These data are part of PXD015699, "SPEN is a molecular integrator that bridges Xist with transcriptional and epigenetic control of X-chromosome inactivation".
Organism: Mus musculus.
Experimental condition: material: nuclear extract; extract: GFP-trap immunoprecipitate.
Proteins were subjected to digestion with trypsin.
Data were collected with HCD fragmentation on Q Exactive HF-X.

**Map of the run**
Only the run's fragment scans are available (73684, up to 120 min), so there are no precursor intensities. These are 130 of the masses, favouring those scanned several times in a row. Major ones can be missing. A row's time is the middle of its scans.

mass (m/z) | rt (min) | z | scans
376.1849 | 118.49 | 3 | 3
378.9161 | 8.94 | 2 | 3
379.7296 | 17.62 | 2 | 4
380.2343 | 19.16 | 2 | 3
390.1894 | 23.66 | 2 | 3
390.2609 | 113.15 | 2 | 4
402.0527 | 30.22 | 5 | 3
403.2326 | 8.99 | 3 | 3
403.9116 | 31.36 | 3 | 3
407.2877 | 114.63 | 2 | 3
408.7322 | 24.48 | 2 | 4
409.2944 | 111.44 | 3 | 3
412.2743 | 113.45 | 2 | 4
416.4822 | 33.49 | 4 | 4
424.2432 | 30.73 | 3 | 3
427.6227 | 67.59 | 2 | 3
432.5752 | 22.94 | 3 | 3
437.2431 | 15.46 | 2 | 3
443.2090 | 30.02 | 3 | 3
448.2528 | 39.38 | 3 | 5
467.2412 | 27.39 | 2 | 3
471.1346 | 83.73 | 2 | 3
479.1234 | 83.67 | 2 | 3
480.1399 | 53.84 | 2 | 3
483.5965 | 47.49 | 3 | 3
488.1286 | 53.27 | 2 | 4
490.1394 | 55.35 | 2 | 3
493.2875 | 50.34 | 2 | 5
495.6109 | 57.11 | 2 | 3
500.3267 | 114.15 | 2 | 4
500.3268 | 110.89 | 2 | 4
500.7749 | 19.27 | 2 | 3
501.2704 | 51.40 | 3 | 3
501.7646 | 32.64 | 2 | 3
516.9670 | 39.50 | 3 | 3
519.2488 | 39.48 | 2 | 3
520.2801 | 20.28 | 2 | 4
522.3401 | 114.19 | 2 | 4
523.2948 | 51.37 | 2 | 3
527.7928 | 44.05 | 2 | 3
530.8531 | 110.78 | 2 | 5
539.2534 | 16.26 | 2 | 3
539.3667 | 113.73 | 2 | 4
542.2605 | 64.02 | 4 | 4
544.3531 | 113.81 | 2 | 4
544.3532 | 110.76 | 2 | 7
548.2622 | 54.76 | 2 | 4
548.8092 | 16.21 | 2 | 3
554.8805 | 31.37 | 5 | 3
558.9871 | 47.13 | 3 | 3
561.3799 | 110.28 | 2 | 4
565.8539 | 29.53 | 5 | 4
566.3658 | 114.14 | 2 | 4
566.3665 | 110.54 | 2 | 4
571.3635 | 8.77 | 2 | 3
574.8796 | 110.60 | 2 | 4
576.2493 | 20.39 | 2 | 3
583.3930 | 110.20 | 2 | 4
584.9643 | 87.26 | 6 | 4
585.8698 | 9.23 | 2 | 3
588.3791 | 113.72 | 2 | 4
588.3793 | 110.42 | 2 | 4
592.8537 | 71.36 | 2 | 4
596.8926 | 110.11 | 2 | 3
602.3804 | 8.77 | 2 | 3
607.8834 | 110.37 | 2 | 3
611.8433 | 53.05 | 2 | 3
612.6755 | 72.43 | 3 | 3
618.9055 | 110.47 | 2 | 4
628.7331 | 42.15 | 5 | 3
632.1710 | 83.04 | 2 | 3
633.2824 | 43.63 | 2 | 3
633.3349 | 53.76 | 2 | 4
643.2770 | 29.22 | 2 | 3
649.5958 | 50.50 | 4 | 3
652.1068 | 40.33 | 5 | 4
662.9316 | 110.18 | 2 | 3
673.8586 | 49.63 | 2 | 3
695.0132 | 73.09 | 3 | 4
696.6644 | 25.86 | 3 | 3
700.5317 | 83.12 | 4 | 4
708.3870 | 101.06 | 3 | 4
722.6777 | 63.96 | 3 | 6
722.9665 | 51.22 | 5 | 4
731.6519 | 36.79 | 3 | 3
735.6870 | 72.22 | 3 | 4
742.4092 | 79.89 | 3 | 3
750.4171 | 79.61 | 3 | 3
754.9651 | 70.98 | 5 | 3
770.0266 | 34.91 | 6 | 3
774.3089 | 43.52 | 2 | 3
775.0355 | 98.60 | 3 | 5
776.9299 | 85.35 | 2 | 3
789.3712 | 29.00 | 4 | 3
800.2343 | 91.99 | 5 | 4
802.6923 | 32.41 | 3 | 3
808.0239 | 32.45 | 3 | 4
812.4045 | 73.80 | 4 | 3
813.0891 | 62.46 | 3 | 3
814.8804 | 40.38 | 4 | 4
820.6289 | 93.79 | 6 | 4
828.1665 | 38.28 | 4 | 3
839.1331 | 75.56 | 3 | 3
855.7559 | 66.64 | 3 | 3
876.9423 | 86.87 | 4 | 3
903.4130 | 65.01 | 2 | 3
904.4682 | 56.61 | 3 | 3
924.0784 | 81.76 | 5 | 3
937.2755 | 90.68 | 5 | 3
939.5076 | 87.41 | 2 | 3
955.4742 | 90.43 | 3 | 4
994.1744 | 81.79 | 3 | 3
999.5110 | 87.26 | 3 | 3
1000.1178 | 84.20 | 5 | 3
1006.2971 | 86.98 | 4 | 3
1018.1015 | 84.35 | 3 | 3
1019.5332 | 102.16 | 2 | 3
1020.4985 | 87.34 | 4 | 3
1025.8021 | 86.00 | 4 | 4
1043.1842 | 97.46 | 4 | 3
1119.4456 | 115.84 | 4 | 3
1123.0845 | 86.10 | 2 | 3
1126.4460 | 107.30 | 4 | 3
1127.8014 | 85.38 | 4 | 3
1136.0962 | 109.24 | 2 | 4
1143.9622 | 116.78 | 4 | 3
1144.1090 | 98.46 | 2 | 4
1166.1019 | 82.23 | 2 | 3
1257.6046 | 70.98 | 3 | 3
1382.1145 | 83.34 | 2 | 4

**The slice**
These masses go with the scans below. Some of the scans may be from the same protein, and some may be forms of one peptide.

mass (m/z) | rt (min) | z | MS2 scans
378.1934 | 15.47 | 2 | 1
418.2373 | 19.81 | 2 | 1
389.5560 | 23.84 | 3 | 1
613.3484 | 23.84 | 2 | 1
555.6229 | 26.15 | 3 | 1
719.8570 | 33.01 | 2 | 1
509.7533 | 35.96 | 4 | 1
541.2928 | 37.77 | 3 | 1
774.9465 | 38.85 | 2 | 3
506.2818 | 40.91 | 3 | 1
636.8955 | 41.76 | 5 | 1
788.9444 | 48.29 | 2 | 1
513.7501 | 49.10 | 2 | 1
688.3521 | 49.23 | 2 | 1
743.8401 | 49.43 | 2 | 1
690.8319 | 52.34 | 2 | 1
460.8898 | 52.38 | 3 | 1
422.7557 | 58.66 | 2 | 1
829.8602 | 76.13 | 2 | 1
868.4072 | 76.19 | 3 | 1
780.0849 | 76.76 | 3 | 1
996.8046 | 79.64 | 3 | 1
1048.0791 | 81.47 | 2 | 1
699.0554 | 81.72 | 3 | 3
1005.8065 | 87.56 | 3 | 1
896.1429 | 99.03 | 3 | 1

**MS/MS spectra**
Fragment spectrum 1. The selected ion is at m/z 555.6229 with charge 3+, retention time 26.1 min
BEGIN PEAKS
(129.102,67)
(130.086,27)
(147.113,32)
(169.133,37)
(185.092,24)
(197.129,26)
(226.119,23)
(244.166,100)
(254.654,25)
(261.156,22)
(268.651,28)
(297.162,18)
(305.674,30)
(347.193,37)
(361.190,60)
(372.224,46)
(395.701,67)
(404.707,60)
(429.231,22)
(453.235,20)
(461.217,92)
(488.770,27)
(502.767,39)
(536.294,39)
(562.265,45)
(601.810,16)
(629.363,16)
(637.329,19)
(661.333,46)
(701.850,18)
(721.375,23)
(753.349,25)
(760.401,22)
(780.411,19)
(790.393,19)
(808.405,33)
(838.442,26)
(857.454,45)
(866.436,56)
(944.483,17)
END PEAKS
Ion assignments: 147.11: y1 +K, 261.16: y2 +N, 461.22: y4 +PC, 562.27: y5 +T, 661.33: y6 +V, 760.40: y7 +V, 857.45: y8 +P, 429.23: y8++, 944.48: y9 +S, 536.29: b4, 268.65: b4++, 297.16: b5++ +G, 721.38: b6 +Q, 361.19: b6++, 808.41: b7 +S, 404.71: b7++, 453.24: b8++ +P, 502.77: b9++ +V, 129.10: y1-H2O, 130.09: y1-NH3, 790.39: b7-H2O, 395.70: b7-H2O++, 780.41: a7, 169.13: internal-PV-CO, 185.09: internal-SP, 197.13: internal-PV
Leading candidate: RELHGQSPVVTPCNK
Probability correct: 99%
Protein: Cleavage and polyadenylation specificity factor subunit 6 (Cpsf6, Q6NVF9)

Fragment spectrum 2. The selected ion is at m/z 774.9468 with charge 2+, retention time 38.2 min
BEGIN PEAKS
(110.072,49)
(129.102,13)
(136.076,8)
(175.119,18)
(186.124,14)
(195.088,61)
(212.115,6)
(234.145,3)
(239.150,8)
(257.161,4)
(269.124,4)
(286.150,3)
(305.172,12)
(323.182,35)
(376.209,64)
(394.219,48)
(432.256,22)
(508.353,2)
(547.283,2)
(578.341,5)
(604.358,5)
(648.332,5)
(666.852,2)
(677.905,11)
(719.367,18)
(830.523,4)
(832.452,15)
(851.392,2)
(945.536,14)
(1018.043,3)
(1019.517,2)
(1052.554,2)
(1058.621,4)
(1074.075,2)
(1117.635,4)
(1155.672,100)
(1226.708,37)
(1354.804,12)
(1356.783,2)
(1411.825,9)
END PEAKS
Ion assignments: 175.12: y1 +R, 432.26: y4 +VAS, 547.28: y5 +D, 648.33: y6 +T, 719.37: y7 +A, 832.45: y8 +I, 945.54: y9 +L, 1058.62: y10 +I, 1155.67: y11 +P, 578.34: y11++, 1226.71: y12 +A, 1354.80: y13 +K, 677.91: y13++, 1411.83: y14 +G, 195.09: b2 +HG, 323.18: b3 +K, 394.22: b4 +A, 604.36: b6 +PI, 830.52: b8 +LI, 1117.64: b11 +ATD, 305.17: b3-H2O, 376.21: b4-H2O, 186.12: internal-GK, 257.16: internal-GKA, 508.35: internal-PILIA, 110.07: immonium H
Leading candidate: HGKAPILIATDVASR
Probability correct: 99%
Protein: Probable ATP-dependent RNA helicase DDX5 (Ddx5, Q61656)

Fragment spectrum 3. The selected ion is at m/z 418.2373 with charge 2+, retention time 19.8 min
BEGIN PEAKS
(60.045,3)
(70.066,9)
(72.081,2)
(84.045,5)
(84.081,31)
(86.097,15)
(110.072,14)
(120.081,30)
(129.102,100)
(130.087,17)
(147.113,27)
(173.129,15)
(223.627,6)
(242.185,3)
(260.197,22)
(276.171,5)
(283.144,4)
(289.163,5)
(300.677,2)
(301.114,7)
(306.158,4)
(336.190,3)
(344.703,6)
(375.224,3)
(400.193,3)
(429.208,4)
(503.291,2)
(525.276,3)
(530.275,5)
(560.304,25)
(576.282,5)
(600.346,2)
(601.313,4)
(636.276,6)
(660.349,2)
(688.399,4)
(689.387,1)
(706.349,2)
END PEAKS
Ion assignments: 147.11: y1 +K, 260.20: y2 +L, 375.22: y3 +D, 560.30: y5 +GQ, 688.40: y6 +K, 344.70: y6++, 276.17: b2 +FK, 576.28: b5 +GQD, 129.10: y1-H2O, 130.09: y1-NH3, 242.19: y2-H2O, 336.19: y6-NH3++, 301.11: internal-GQD, 429.21: internal-KGQD, 84.05: immonium Q-NH3, 84.08: immonium K-NH3, 86.10: immonium L/I, 120.08: immonium F
Leading candidate: FKGQDLK
Probability correct: 99%
Protein: RNA-binding protein 26 (Rbm26, Q6NZN0)

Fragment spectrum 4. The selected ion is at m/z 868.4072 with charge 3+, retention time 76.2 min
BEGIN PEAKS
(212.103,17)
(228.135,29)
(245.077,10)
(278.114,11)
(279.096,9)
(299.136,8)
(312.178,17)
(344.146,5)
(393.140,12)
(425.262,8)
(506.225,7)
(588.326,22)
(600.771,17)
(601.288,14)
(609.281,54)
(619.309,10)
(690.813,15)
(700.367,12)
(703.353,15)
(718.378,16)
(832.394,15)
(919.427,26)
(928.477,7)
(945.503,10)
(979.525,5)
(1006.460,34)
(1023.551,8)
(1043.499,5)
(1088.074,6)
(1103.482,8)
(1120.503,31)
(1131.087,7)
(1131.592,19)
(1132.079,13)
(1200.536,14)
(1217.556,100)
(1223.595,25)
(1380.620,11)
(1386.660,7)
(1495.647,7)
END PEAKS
Ion assignments: 312.18: y2 +HR, 425.26: y3 +I, 588.33: y4 +Y, 703.35: y5 +D, 832.39: y6 +E, 919.43: y7 +S, 1006.46: y8 +S, 1120.50: y9 +N, 1217.56: y10 +P, 609.28: y10++, 1380.62: y11 +Y, 690.81: y11++, 1495.65: y12 +D, 245.08: b2 +ED, 344.15: b3 +V, 619.31: b5 +KF, 718.38: b6 +V, 945.50: b8 +IN, 1223.60: b10 +YD, 1386.66: b11 +Y, 1103.48: y9-NH3, 1200.54: y10-NH3, 600.77: y10-NH3++, 700.37: b6-H2O, 928.48: b8-NH3, 212.10: internal-PN, 228.14: internal-IN, 278.11: internal-NY, 279.10: internal-YD, 299.14: internal-PNS, 393.14: internal-NYD, 506.23: internal-INYD
Leading candidate: EDVKFVINYDYPNSSEDYIHR
Probability correct: 99%
Protein: Probable ATP-dependent RNA helicase DDX5 (Ddx5, Q61656)

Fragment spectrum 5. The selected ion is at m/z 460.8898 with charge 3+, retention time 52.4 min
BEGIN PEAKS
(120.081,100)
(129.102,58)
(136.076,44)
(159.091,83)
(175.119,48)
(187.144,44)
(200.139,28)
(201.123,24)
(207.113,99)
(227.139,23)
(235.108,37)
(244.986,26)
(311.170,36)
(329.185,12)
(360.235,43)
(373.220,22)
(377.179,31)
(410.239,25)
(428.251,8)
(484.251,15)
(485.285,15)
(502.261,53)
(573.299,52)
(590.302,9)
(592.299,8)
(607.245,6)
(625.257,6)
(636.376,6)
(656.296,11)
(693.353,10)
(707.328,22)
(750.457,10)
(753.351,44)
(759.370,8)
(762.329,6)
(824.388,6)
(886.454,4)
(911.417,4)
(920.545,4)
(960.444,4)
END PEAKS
Ion assignments: 175.12: y1 +R, 373.22: y3 +TP, 502.26: y4 +E, 573.30: y5 +A, 759.37: y6 +W, 960.44: y8 +SN, 235.11: b2 +SF, 484.25: y4-H2O, 207.11: a2, 120.08: immonium F, 159.09: immonium W
Leading candidate: SFVSSNWAETPR
Probability correct: 99%
Protein: RecQ-like DNA helicase BLM (Blm, O88700)

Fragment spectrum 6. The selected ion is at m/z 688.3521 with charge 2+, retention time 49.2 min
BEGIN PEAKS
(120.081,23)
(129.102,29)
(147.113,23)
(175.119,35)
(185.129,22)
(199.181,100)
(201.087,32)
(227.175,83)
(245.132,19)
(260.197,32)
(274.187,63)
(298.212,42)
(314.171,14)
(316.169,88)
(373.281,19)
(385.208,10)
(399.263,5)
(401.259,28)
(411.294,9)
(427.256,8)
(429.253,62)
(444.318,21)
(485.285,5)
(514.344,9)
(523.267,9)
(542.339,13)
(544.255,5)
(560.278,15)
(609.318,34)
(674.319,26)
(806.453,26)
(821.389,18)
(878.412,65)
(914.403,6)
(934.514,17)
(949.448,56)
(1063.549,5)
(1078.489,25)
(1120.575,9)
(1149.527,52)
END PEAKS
Ion assignments: 175.12: y1 +R, 274.19: y2 +V, 560.28: y5 +GND, 674.32: y6 +N, 821.39: y7 +F, 878.41: y8 +G, 949.45: y9 +A, 1078.49: y10 +E, 1149.53: y11 +A, 227.18: b2 +LL, 298.21: b3 +A, 427.26: b4 +E, 199.18: a2, 399.26: a4, 185.13: internal-LA, 201.09: internal-AE, 314.17: internal-LAE, 385.21: internal-LAEA, 120.08: immonium F
Leading candidate: LLAEAGFNGNDVR
Probability correct: 99%
Protein: RecQ-like DNA helicase BLM (Blm, O88700)

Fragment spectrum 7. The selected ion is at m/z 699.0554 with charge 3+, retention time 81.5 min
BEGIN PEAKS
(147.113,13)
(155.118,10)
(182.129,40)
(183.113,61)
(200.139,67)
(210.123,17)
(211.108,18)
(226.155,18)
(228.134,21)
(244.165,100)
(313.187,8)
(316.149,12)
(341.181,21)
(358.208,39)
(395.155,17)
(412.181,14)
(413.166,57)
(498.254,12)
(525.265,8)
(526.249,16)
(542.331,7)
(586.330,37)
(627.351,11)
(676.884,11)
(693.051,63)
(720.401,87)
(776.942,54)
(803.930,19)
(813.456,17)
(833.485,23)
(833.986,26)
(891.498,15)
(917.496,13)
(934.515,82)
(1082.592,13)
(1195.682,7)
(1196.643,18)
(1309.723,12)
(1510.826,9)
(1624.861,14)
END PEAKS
Ion assignments: 147.11: y1 +K, 244.17: y2 +P, 358.21: y3 +N, 542.33: y5 +AI, 627.35: y11++, 676.88: y12++ +V, 720.40: y13++ +S, 776.94: y14++ +I, 833.49: y15++ +L, 934.52: y17++ +SD, 228.13: b2 +QV, 1624.86: b15, 226.16: y2-H2O, 341.18: y3-NH3, 210.12: b2-H2O, 211.11: b2-NH3, 412.18: b4-H2O, 413.17: b4-NH3, 525.27: b5-H2O, 526.25: b5-NH3, 803.93: b15-H2O++, 917.50: b17-H2O++, 200.14: a2, 693.05: p-H2O+++, 313.19: internal-QAI, 316.15: internal-SDL, 833.99: y15++ isotope
Leading candidate: QVSDLISVLREANQAINPK
Probability correct: 99%
Protein: Probable ATP-dependent RNA helicase DDX5 (Ddx5, Q61656)

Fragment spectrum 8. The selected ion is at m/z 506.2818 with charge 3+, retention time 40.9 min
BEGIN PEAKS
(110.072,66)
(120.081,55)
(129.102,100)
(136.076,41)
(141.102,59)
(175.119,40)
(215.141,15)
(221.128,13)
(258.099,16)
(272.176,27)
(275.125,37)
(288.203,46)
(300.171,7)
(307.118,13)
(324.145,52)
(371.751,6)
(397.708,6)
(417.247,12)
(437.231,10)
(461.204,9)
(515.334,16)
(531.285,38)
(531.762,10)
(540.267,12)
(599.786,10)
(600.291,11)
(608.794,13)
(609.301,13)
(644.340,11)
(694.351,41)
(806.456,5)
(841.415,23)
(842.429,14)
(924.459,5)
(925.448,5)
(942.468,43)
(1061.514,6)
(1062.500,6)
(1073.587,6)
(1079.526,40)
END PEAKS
Ion assignments: 175.12: y1 +R, 288.20: y2 +I, 515.33: y4 +NI, 371.75: y6++ +VK, 1073.59: y9 +TDD, 644.34: y11++ +DV
Leading candidate: TKDVTDDVKNIIR
Probability correct: 90%
Protein: RecQ-like DNA helicase BLM (Blm, O88700)

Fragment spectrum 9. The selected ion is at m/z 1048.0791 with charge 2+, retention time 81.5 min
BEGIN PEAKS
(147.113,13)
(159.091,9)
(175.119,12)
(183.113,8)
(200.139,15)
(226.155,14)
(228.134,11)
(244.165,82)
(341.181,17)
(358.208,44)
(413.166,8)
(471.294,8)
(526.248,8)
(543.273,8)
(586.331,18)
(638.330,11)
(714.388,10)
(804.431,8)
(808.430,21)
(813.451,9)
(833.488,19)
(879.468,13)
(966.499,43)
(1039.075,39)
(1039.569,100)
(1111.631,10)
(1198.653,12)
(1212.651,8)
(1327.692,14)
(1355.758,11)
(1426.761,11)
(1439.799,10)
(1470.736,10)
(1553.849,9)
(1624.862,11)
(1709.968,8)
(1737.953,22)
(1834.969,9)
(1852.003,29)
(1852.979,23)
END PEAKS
Same neutral mass as scan 7, at another charge and at about the same time. Recurring here: that scan's b2, b15, y1, y2, y3 and y15++.
Ion assignments: 147.11: y1 +K, 244.17: y2 +P, 358.21: y3 +N, 471.29: y4 +I, 1439.80: y13, 833.49: y15++ +LI, 228.13: b2 +QV, 543.27: b5 +SDL, 1111.63: b10, 1553.85: b14, 1624.86: b15 +A, 1737.95: b16 +I, 1852.00: b17 +N, 226.16: y2-H2O, 341.18: y3-NH3, 966.50: y9-H2O, 413.17: b4-NH3, 526.25: b5-NH3, 804.43: b15-NH3++, 1834.97: b17-NH3, 200.14: a2, 1039.08: p-H2O++, 1039.57: p-NH3++
Leading candidate: QVSDLISVLREANQAINPK
Probability correct: 99%
Protein: Probable ATP-dependent RNA helicase DDX5 (Ddx5, Q61656)

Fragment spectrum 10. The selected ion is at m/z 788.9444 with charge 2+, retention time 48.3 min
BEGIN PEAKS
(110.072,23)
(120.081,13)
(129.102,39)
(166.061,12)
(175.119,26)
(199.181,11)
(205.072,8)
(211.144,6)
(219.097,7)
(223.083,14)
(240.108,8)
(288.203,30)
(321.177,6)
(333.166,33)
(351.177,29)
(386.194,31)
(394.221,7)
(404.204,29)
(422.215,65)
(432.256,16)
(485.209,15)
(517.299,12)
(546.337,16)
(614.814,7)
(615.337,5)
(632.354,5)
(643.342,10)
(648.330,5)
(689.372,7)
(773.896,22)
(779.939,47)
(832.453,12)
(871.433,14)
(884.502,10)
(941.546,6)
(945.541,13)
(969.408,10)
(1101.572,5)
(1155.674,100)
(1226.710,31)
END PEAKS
Compared with scan 2, the neutral mass is about 28.00 Da heavier. The peaks in common include scan 2's y1, y4, y6, y8, y9, y11 and y12. Moved by the same mass: that scan's b2 to 223.08, b3 to 351.18, b4 to 422.22, b6 to 632.35.
Ion assignments: 175.12: y1 +R, 432.26: y4 +VAS, 648.33: y6 +TD, 832.45: y8 +IA, 945.54: y9 +L, 1155.67: y11 +PI, 1226.71: y12 +A, 166.06: b1 +(fo)-H, 223.08: b2 +G, 351.18: b3 +K, 422.22: b4 +A, 632.35: b6 +PI, 205.07: b2-H2O, 333.17: b3-H2O, 404.20: b4-H2O, 394.22: a4, 779.94: p-H2O++, 211.14: internal-PI, 110.07: immonium H
Leading candidate: (fo)-HGKAPILIATDVASR
Probability correct: 90%
Protein: Probable ATP-dependent RNA helicase DDX5 (Ddx5, Q61656)

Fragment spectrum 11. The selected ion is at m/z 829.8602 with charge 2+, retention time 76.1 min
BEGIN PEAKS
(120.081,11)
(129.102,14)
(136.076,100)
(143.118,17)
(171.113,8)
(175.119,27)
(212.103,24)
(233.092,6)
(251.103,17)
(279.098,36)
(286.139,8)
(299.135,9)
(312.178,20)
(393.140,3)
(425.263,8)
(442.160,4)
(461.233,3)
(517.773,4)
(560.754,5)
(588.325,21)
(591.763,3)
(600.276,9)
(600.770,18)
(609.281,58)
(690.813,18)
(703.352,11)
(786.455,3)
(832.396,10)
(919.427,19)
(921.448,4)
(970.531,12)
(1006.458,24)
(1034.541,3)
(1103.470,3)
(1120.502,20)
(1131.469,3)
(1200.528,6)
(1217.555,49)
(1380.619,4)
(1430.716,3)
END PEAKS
Against scan 4, this peptide measures about 944.49 Da lighter. Shared peaks include that scan's y6, y7, y8, y9, y10, y10++, y11 and y11++. Shifted by that mass: scan 4's b10 to 279.10 (b2 here), b11 to 442.16 (b3 here).
Ion assignments: 175.12: y1 +R, 312.18: y2 +H, 425.26: y3 +I, 588.33: y4 +Y, 703.35: y5 +D, 832.40: y6 +E, 919.43: y7 +S, 1006.46: y8 +S, 1120.50: y9 +N, 560.75: y9++, 1217.56: y10 +P, 609.28: y10++, 1380.62: y11 +Y, 690.81: y11++, 279.10: b2 +YD, 442.16: b3 +Y, 1103.47: y9-NH3, 1200.53: y10-NH3, 600.28: y10-H2O++, 600.77: y10-NH3++, 251.10: a2, 212.10: internal-PN, 299.14: internal-PNS, 136.08: immonium Y
Leading candidate: YDYPNSSEDYIHR
Probability correct: 99%
Protein: Probable ATP-dependent RNA helicase DDX5 (Ddx5, Q61656)

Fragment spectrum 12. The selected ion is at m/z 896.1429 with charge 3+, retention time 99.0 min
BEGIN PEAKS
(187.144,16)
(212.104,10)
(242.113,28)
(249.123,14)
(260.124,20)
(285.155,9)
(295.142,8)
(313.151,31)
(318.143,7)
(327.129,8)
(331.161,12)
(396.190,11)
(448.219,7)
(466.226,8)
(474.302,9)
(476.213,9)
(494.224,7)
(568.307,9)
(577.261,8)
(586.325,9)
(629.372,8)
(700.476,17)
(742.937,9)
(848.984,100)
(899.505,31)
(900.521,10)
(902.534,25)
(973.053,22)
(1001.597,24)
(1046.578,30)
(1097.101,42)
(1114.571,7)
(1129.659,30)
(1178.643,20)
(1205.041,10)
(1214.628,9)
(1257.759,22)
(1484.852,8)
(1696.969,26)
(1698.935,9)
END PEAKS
Ion assignments: 474.30: y4, 700.48: y6 +LI, 902.53: y8 +SD, 1001.60: y9 +V, 1129.66: y10 +Q, 1257.76: y11 +K, 629.37: y11++, 1484.85: y13 +NI, 742.94: y13++, 1696.97: y15 +PN(deam), 848.98: y15++, 899.51: y16++ +T, 973.05: y17++ +F, 1046.58: y18++ +F, 1097.10: y19++ +T, 1178.64: y20++ +Y, 260.12: b3 +TGT, 331.16: b4 +A, 494.22: b5 +Y, 242.11: b3-H2O, 313.15: b4-H2O, 476.21: b5-H2O, 577.26: b6-H2O, 249.12: internal-TF, 295.14: internal-FF, 327.13: internal-PN(deam)N, 396.19: internal-TFF, 568.31: internal-PN(deam)NIK
Leading candidate: TGTAYTFFTPN(deam)NIKQVSDLISVLR
Probability correct: 75%
Alternatives: TGTAYTFFTPNN(deam)IKQVSDLISVLR - 20%
These differ only in where the modification sits.
Protein: Probable ATP-dependent RNA helicase DDX5 (Ddx5, Q61656)

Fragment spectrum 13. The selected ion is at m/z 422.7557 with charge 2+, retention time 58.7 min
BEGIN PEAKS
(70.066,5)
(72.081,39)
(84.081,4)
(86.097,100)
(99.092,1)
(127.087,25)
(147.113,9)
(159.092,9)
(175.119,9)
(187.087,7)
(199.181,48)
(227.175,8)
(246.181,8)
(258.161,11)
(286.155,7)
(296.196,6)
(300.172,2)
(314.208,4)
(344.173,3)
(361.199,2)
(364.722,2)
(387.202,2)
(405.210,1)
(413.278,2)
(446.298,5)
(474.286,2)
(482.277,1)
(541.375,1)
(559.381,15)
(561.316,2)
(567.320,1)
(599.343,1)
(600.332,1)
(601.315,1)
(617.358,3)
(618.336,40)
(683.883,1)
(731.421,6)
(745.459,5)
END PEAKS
Ion assignments: 175.12: y1 +R, 361.20: y2 +W, 474.29: y3 +L, 561.32: y4 +S, 618.34: y5 +G, 731.42: y6 +L, 227.18: b2 +LL, 344.17: y2-NH3, 600.33: y5-H2O, 601.32: y5-NH3, 199.18: a2, 300.17: internal-LW, 387.20: internal-SLW, 86.10: immonium L/I, 159.09: immonium W
Leading candidate: LLGSLWR
Probability correct: 99%
Protein: RecQ-like DNA helicase BLM (Blm, O88700)

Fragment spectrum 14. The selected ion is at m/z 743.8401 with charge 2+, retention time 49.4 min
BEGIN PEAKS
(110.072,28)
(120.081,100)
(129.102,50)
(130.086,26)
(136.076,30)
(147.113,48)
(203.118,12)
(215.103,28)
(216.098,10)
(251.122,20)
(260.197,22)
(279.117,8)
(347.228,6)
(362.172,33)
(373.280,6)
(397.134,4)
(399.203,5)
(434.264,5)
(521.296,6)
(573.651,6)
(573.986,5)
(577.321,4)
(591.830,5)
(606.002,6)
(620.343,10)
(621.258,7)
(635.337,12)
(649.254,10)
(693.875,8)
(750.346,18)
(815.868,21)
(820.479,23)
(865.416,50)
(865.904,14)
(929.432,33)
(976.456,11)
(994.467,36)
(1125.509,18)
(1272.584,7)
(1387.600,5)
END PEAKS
Ion assignments: 147.11: y1 +K, 260.20: y2 +I, 347.23: y3 +S, 434.26: y4 +S, 521.30: y5 +S, 635.34: y6 +N, 865.42: y8 +TE, 994.47: y9 +E, 1125.51: y10 +M, 1272.58: y11 +F, 1387.60: y12 +D, 215.10: b2 +VD, 362.17: b3 +F, 129.10: y1-H2O, 130.09: y1-NH3, 976.46: y9-H2O, 251.12: internal-FM-CO, 279.12: internal-FM, 120.08: immonium F
Leading candidate: VDFMETENSSSIK
Probability correct: 99%
Protein: RecQ-like DNA helicase BLM (Blm, O88700)

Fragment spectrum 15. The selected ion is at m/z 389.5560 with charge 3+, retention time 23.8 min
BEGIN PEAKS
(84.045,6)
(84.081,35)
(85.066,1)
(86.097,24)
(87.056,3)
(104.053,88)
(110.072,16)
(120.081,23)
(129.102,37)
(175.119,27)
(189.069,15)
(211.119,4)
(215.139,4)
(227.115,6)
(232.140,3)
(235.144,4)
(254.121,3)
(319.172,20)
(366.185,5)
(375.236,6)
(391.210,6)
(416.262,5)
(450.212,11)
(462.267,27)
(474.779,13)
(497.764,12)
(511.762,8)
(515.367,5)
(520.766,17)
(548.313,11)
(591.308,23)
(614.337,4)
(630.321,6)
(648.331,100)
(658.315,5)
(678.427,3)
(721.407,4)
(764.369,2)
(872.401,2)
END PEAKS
Ion assignments: 175.12: y1 +R, 416.26: y3 +LQ, 721.41: y6 +PAH, 474.78: y8++ +AR, 548.31: y9++ +F, 614.34: b6, 84.05: immonium Q-NH3, 86.10: immonium L/I, 110.07: immonium H, 120.08: immonium F
Leading candidate: AFARPAHLQR
Probability correct: 99%
Protein: Zinc finger protein 998 (Zfp998, K7N769)
Likely co-fragmented peptide: MGESSLR [z=2] - 189.07: b2, 375.24: y3, 462.27: y4, 591.31: y5, 648.33: y6

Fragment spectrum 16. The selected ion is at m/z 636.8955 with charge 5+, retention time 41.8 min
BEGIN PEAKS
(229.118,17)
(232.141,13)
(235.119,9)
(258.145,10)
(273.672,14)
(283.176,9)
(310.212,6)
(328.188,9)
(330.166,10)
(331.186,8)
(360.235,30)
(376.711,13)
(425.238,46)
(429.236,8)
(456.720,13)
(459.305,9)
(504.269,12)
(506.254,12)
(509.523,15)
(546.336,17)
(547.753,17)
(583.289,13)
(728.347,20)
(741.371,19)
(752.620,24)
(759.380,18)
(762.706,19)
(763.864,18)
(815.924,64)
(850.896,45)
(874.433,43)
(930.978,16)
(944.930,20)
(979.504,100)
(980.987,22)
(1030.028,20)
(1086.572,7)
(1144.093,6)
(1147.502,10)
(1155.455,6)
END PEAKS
Ion assignments: no assignments
Leading candidate: not identified

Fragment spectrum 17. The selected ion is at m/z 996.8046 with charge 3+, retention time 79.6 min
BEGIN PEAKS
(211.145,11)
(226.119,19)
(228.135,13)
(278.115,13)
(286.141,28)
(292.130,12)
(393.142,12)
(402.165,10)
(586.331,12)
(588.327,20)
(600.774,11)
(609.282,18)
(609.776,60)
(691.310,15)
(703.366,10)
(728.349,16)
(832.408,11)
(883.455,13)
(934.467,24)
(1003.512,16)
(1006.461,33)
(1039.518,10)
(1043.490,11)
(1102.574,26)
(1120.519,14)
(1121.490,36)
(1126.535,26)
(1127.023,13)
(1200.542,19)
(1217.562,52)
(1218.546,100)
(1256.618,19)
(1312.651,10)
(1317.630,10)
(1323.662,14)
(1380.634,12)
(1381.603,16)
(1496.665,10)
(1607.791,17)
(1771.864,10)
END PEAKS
Against scan 4, this peptide measures about 385.19 Da heavier. Shared peaks include that scan's y4, y5, y6 and y8.
Ion assignments: 588.33: y4, 703.37: y5 +D, 832.41: y6 +E, 1006.46: y8 +SS, 1121.49: y9 +N(deam), 1218.55: y10 +P, 609.78: y10++, 1381.60: y11 +Y, 691.31: y11++, 286.14: b3 +GLD, 728.35: b7, 1003.51: b9 +KF, 1102.57: b10 +V, 1607.79: b14, 934.47: b16++ +YP, 1200.54: y10-H2O, 600.77: y10-H2O++, 228.14: internal-IN, 278.12: internal-NY, 393.14: internal-NYD
Leading candidate: GLDVEDVKFVINYDYPN(deam)SSEDYIHR
Probability correct: 80%
Protein: Probable ATP-dependent RNA helicase DDX5 (Ddx5, Q61656), if the peptide is right

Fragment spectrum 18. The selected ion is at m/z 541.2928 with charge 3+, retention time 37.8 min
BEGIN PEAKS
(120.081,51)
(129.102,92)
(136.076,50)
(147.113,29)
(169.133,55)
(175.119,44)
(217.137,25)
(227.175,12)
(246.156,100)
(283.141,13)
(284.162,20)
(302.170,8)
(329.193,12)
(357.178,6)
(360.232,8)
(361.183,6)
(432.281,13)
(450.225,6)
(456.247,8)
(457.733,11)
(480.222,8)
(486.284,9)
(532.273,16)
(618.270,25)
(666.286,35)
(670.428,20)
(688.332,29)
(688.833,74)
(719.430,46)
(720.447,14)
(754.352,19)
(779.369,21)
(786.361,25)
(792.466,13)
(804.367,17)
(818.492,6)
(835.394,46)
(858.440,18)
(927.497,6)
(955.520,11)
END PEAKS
Ion assignments: 147.11: y1 +K, 432.28: y4 +SVV, 719.43: y7 +TSV, 818.49: y8 +V, 618.27: b6, 804.37: b8 +VS, 129.10: y1-H2O, 786.36: b8-H2O
Leading candidate: KTSEGDVSVTSVSVVK
Probability correct: 90%
Protein: RecQ-like DNA helicase BLM (Blm, O88700)

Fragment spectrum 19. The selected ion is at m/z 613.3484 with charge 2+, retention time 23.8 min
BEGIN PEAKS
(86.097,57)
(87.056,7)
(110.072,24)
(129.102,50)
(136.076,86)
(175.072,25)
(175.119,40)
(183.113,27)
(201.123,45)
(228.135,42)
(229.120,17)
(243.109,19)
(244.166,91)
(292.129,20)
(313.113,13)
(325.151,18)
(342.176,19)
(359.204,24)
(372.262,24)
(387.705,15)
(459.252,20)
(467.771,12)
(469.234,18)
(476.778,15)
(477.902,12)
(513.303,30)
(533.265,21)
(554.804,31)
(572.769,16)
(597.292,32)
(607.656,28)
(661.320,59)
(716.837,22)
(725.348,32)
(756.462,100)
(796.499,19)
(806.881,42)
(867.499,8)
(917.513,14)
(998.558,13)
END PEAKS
Ion assignments: 244.17: y2 +PK, 372.26: y3 +K, 756.46: y7, 998.56: y9 +NQ, 228.14: b2 +LN, 342.18: b3 +N, 129.10: y1-H2O, 867.50: y8-NH3, 325.15: b3-NH3, 513.30: internal-PSLSK, 86.10: immonium L/I, 87.06: immonium N
Leading candidate: LNNQPSLSKPK
Probability correct: 99%
Protein: RecQ-like DNA helicase BLM (Blm, O88700)

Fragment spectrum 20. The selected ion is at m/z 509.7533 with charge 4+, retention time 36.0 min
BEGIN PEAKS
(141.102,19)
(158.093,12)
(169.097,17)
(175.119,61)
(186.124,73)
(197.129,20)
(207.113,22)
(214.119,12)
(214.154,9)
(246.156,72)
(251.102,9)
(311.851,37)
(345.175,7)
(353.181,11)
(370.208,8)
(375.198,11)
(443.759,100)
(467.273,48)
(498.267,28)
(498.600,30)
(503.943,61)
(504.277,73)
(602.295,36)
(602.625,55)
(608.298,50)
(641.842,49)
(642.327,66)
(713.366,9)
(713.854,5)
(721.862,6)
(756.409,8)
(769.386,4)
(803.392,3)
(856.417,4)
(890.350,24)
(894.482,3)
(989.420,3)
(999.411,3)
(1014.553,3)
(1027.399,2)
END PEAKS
Ion assignments: no assignments
Leading candidate: no peptide assigned

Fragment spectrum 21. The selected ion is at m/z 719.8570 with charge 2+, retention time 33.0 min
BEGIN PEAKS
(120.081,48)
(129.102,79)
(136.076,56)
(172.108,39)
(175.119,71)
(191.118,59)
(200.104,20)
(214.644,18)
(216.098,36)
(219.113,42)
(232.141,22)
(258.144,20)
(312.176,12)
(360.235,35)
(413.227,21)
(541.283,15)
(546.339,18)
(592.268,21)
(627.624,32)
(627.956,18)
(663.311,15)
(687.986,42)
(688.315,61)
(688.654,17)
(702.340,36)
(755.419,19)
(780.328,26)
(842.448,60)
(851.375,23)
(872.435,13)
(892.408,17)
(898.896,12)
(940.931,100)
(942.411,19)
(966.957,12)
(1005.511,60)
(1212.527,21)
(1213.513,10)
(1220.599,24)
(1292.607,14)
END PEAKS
Ion assignments: 175.12: y1 +R, 312.18: y2 +H, 413.23: y3 +T, 541.28: y4 +Q, 755.42: y6 +TL, 842.45: y7 +S, 1005.51: y8 +Y, 1220.60: y10 +SQ, 219.11: b2 +AF, 191.12: a2, 120.08: immonium F, 136.08: immonium Y
Leading candidate: AFSQYSTLQTHR
Probability correct: 99%
Protein: Predicted gene, EG630579 (Zfp808, Q6P8L0)

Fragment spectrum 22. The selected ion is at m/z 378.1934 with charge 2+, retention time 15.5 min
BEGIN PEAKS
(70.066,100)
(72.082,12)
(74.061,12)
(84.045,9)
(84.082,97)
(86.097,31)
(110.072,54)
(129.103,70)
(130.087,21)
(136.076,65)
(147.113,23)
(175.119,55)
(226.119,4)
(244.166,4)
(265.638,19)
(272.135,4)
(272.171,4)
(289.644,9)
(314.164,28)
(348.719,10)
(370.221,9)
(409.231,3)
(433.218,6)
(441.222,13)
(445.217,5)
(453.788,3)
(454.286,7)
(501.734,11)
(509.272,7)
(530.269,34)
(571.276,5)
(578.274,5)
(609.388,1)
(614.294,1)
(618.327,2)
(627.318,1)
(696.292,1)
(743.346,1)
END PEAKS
Ion assignments: 175.12: y1 +R, 433.22: y5, 530.27: y6 +P, 265.64: y6++, 627.32: y7 +P, 314.16: y7++, 226.12: b3 +AGP, 70.07: immonium P
Leading candidate: AGPPGGGSR
Probability correct: 98%
Protein: Cleavage and polyadenylation specificity factor subunit 6 (Cpsf6, Q6NVF9)

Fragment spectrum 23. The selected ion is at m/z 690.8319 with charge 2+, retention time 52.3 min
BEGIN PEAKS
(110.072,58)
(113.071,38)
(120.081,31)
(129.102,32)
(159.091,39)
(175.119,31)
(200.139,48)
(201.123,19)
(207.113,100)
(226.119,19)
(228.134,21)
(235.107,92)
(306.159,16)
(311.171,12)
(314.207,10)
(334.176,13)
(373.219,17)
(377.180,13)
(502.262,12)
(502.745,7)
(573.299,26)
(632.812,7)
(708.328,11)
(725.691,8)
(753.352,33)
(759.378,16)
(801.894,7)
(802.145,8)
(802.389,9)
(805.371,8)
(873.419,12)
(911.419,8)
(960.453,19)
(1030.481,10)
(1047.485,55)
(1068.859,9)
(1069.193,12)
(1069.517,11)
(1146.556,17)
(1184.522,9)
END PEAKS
The same neutral mass as scan 5, at another charge and at about the same time. Shared peaks include scan 5's b2, y1, y3, y4, y5, y6 and y8.
Ion assignments: 175.12: y1 +R, 373.22: y3 +TP, 502.26: y4 +E, 573.30: y5 +A, 759.38: y6 +W, 873.42: y7 +N, 960.45: y8 +S, 1047.49: y9 +S, 1146.56: y10 +V, 235.11: b2 +SF, 334.18: b3 +V, 207.11: a2, 120.08: immonium F, 159.09: immonium W
Leading candidate: SFVSSNWAETPR
Probability correct: 99%
Protein: RecQ-like DNA helicase BLM (Blm, O88700)

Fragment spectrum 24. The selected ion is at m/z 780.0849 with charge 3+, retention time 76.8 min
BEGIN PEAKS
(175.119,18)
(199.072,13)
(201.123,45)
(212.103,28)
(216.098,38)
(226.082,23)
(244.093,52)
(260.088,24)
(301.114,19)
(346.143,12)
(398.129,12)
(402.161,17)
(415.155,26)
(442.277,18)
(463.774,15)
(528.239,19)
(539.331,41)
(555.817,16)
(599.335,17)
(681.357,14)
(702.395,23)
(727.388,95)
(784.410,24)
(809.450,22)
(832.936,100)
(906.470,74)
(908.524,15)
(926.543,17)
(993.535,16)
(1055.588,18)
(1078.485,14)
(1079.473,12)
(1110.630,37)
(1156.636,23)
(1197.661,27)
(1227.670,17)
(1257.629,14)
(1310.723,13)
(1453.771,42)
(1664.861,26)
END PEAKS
Ion assignments: 175.12: y1 +R, 926.54: y8, 463.77: y8++, 1110.63: y10 +PS, 555.82: y10++, 1197.66: y11 +S, 599.34: y11++, 201.12: a2, 402.16: internal-ENTG
Leading candidate: DLENTGLVWLSPSPSTLQKPR
Probability correct: 90%
Protein: Cell division cycle-associated protein 2 (Cdca2, Q14B71)
Likely co-fragmented peptide: NEGNIFPNPEATFVKEITYR [z=3] - 244.09: b2, 301.11: b3, 415.16: b4, 528.24: b5, 681.36: y5, 809.45: y6, 908.52: y7, 1055.59: y8, 1156.64: y9, 1227.67: y10, 1453.77: y12, 1664.86: y14

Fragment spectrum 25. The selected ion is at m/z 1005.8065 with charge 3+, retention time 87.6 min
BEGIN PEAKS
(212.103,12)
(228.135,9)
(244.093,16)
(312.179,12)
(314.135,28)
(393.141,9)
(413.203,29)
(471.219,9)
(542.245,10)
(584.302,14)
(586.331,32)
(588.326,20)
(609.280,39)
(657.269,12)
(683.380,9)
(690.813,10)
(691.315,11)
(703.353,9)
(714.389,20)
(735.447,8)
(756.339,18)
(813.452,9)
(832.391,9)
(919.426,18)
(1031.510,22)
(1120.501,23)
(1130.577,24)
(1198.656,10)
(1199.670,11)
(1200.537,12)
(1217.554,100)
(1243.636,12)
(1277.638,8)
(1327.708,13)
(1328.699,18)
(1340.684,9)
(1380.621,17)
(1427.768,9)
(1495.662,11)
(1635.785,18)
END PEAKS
Compared with scan 4, this peptide measures about 412.20 Da heavier. Shared peaks include that scan's y6, y7, y9, y10, y10++, y11, y11++ and y12. Shifted by that mass: scan 4's b2 to 657.27 (b6 here), b3 to 756.34 (b7 here), b5 to 1031.51 (b9 here), b6 to 1130.58 (b10 here), b10 to 1635.79 (b14 here).
Ion assignments: 312.18: y2 +HR, 588.33: y4 +YI, 703.35: y5 +D, 832.39: y6 +E, 919.43: y7 +S, 1120.50: y9 +NS, 1217.55: y10 +P, 609.28: y10++, 1380.62: y11 +Y, 690.81: y11++, 1495.66: y12 +D, 314.14: b3 +(fo)-GLD, 413.20: b4 +V, 542.25: b5 +E, 657.27: b6 +D, 756.34: b7 +V, 1031.51: b9 +KF, 1130.58: b10 +V, 1635.79: b14, 1200.54: y10-NH3, 1340.68: b12-NH3, 212.10: internal-PN, 228.14: internal-IN, 393.14: internal-NYD, 691.32: y11++ isotope
Leading candidate: (fo)-GLDVEDVKFVINYDYPNSSEDYIHR
Probability correct: 90%
Protein: Probable ATP-dependent RNA helicase DDX5 (Ddx5, Q61656)

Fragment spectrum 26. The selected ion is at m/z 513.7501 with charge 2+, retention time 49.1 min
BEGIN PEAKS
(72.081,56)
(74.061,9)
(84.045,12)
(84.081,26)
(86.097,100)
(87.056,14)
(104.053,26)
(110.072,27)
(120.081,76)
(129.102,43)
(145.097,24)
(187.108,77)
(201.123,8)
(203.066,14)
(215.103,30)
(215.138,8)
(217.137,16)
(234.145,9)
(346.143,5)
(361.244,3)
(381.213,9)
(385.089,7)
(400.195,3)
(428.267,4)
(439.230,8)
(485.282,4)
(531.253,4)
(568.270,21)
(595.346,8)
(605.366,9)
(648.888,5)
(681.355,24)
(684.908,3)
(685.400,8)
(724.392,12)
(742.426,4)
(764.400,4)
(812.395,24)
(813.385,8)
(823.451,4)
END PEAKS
Ion assignments: 439.23: y3 +TYR, 568.27: y4 +E, 681.36: y5 +L, 812.40: y6 +M, 215.10: b2 +DV, 346.14: b3 +M, 187.11: a2, 72.08: immonium V, 74.06: immonium T, 84.05: immonium E-H2O, 86.10: immonium L/I, 104.05: immonium M
Leading candidate: DVMLETYR
Probability correct: 98%
Protein: Predicted gene, EG630579 (Zfp808, Q6P8L0) (or a close relative)

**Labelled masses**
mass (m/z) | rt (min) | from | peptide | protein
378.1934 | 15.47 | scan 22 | AGPPGGGSR | Cpsf6
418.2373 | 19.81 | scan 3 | FKGQDLK | Rbm26
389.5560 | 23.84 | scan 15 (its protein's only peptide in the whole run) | AFARPAHLQR | Zfp998 (rests on one peptide)
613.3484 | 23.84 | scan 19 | LNNQPSLSKPK | Blm
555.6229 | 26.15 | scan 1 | RELHGQSPVVTPCNK | Cpsf6
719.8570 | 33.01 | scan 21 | AFSQYSTLQTHR | Zfp808
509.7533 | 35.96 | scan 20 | unlabelled | -
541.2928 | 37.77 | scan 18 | KTSEGDVSVTSVSVVK | Blm
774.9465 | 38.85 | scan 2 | HGKAPILIATDVASR | Ddx5
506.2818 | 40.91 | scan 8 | TKDVTDDVKNIIR | Blm
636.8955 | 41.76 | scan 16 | unlabelled | -
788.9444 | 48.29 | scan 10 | (fo)-HGKAPILIATDVASR | Ddx5
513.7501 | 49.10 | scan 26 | DVMLETYR | Zfp808 (or a close relative)
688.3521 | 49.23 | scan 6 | LLAEAGFNGNDVR | Blm
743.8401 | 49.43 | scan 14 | VDFMETENSSSIK | Blm
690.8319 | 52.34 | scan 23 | SFVSSNWAETPR | Blm
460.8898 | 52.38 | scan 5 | SFVSSNWAETPR | Blm
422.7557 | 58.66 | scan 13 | LLGSLWR | Blm
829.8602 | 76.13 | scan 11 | YDYPNSSEDYIHR | Ddx5
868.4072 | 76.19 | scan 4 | EDVKFVINYDYPNSSEDYIHR | Ddx5
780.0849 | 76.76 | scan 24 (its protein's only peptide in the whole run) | DLENTGLVWLSPSPSTLQKPR | Cdca2 (rests on one peptide)
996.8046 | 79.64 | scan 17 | GLDVEDVKFVINYDYPN(deam)SSEDYIHR (uncertain) | Ddx5, if the peptide is right
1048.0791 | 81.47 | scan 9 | QVSDLISVLREANQAINPK | Ddx5
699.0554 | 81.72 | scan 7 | QVSDLISVLREANQAINPK | Ddx5
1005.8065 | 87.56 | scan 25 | (fo)-GLDVEDVKFVINYDYPNSSEDYIHR | Ddx5
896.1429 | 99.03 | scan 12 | TGTAYTFFTPN(deam)NIKQVSDLISVLR (site uncertain) | Ddx5

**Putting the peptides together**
- Scans 1 and 22: 2 peptides of Cleavage and polyadenylation specificity factor subunit 6 (Cpsf6, Q6NVF9). These scans cover residues 147-161 and 186-194 of its 551 residues.
- Scans 2, 4, 7, 9, 10, 11, 12 and 25: 6 peptides of Probable ATP-dependent RNA helicase DDX5 (Ddx5, Q61656). These scans cover residues 389-428 and 438-470 of its 614 residues. Scan 17 may belong here too.
- Scans 5, 6, 8, 13, 14, 18, 19 and 23: 7 peptides of RecQ-like DNA helicase BLM (Blm, O88700). These scans cover residues 21-31, 40-55, 415-434, 504-515, 1082-1094 and 1192-1204 of its 1416 residues.
- Scans 21 and 26: 2 peptides of Predicted gene, EG630579 (Zfp808, Q6P8L0). These scans cover residues 31-38 and 281-292 of its 753 residues. 1 of the peptides could also come from a close relative.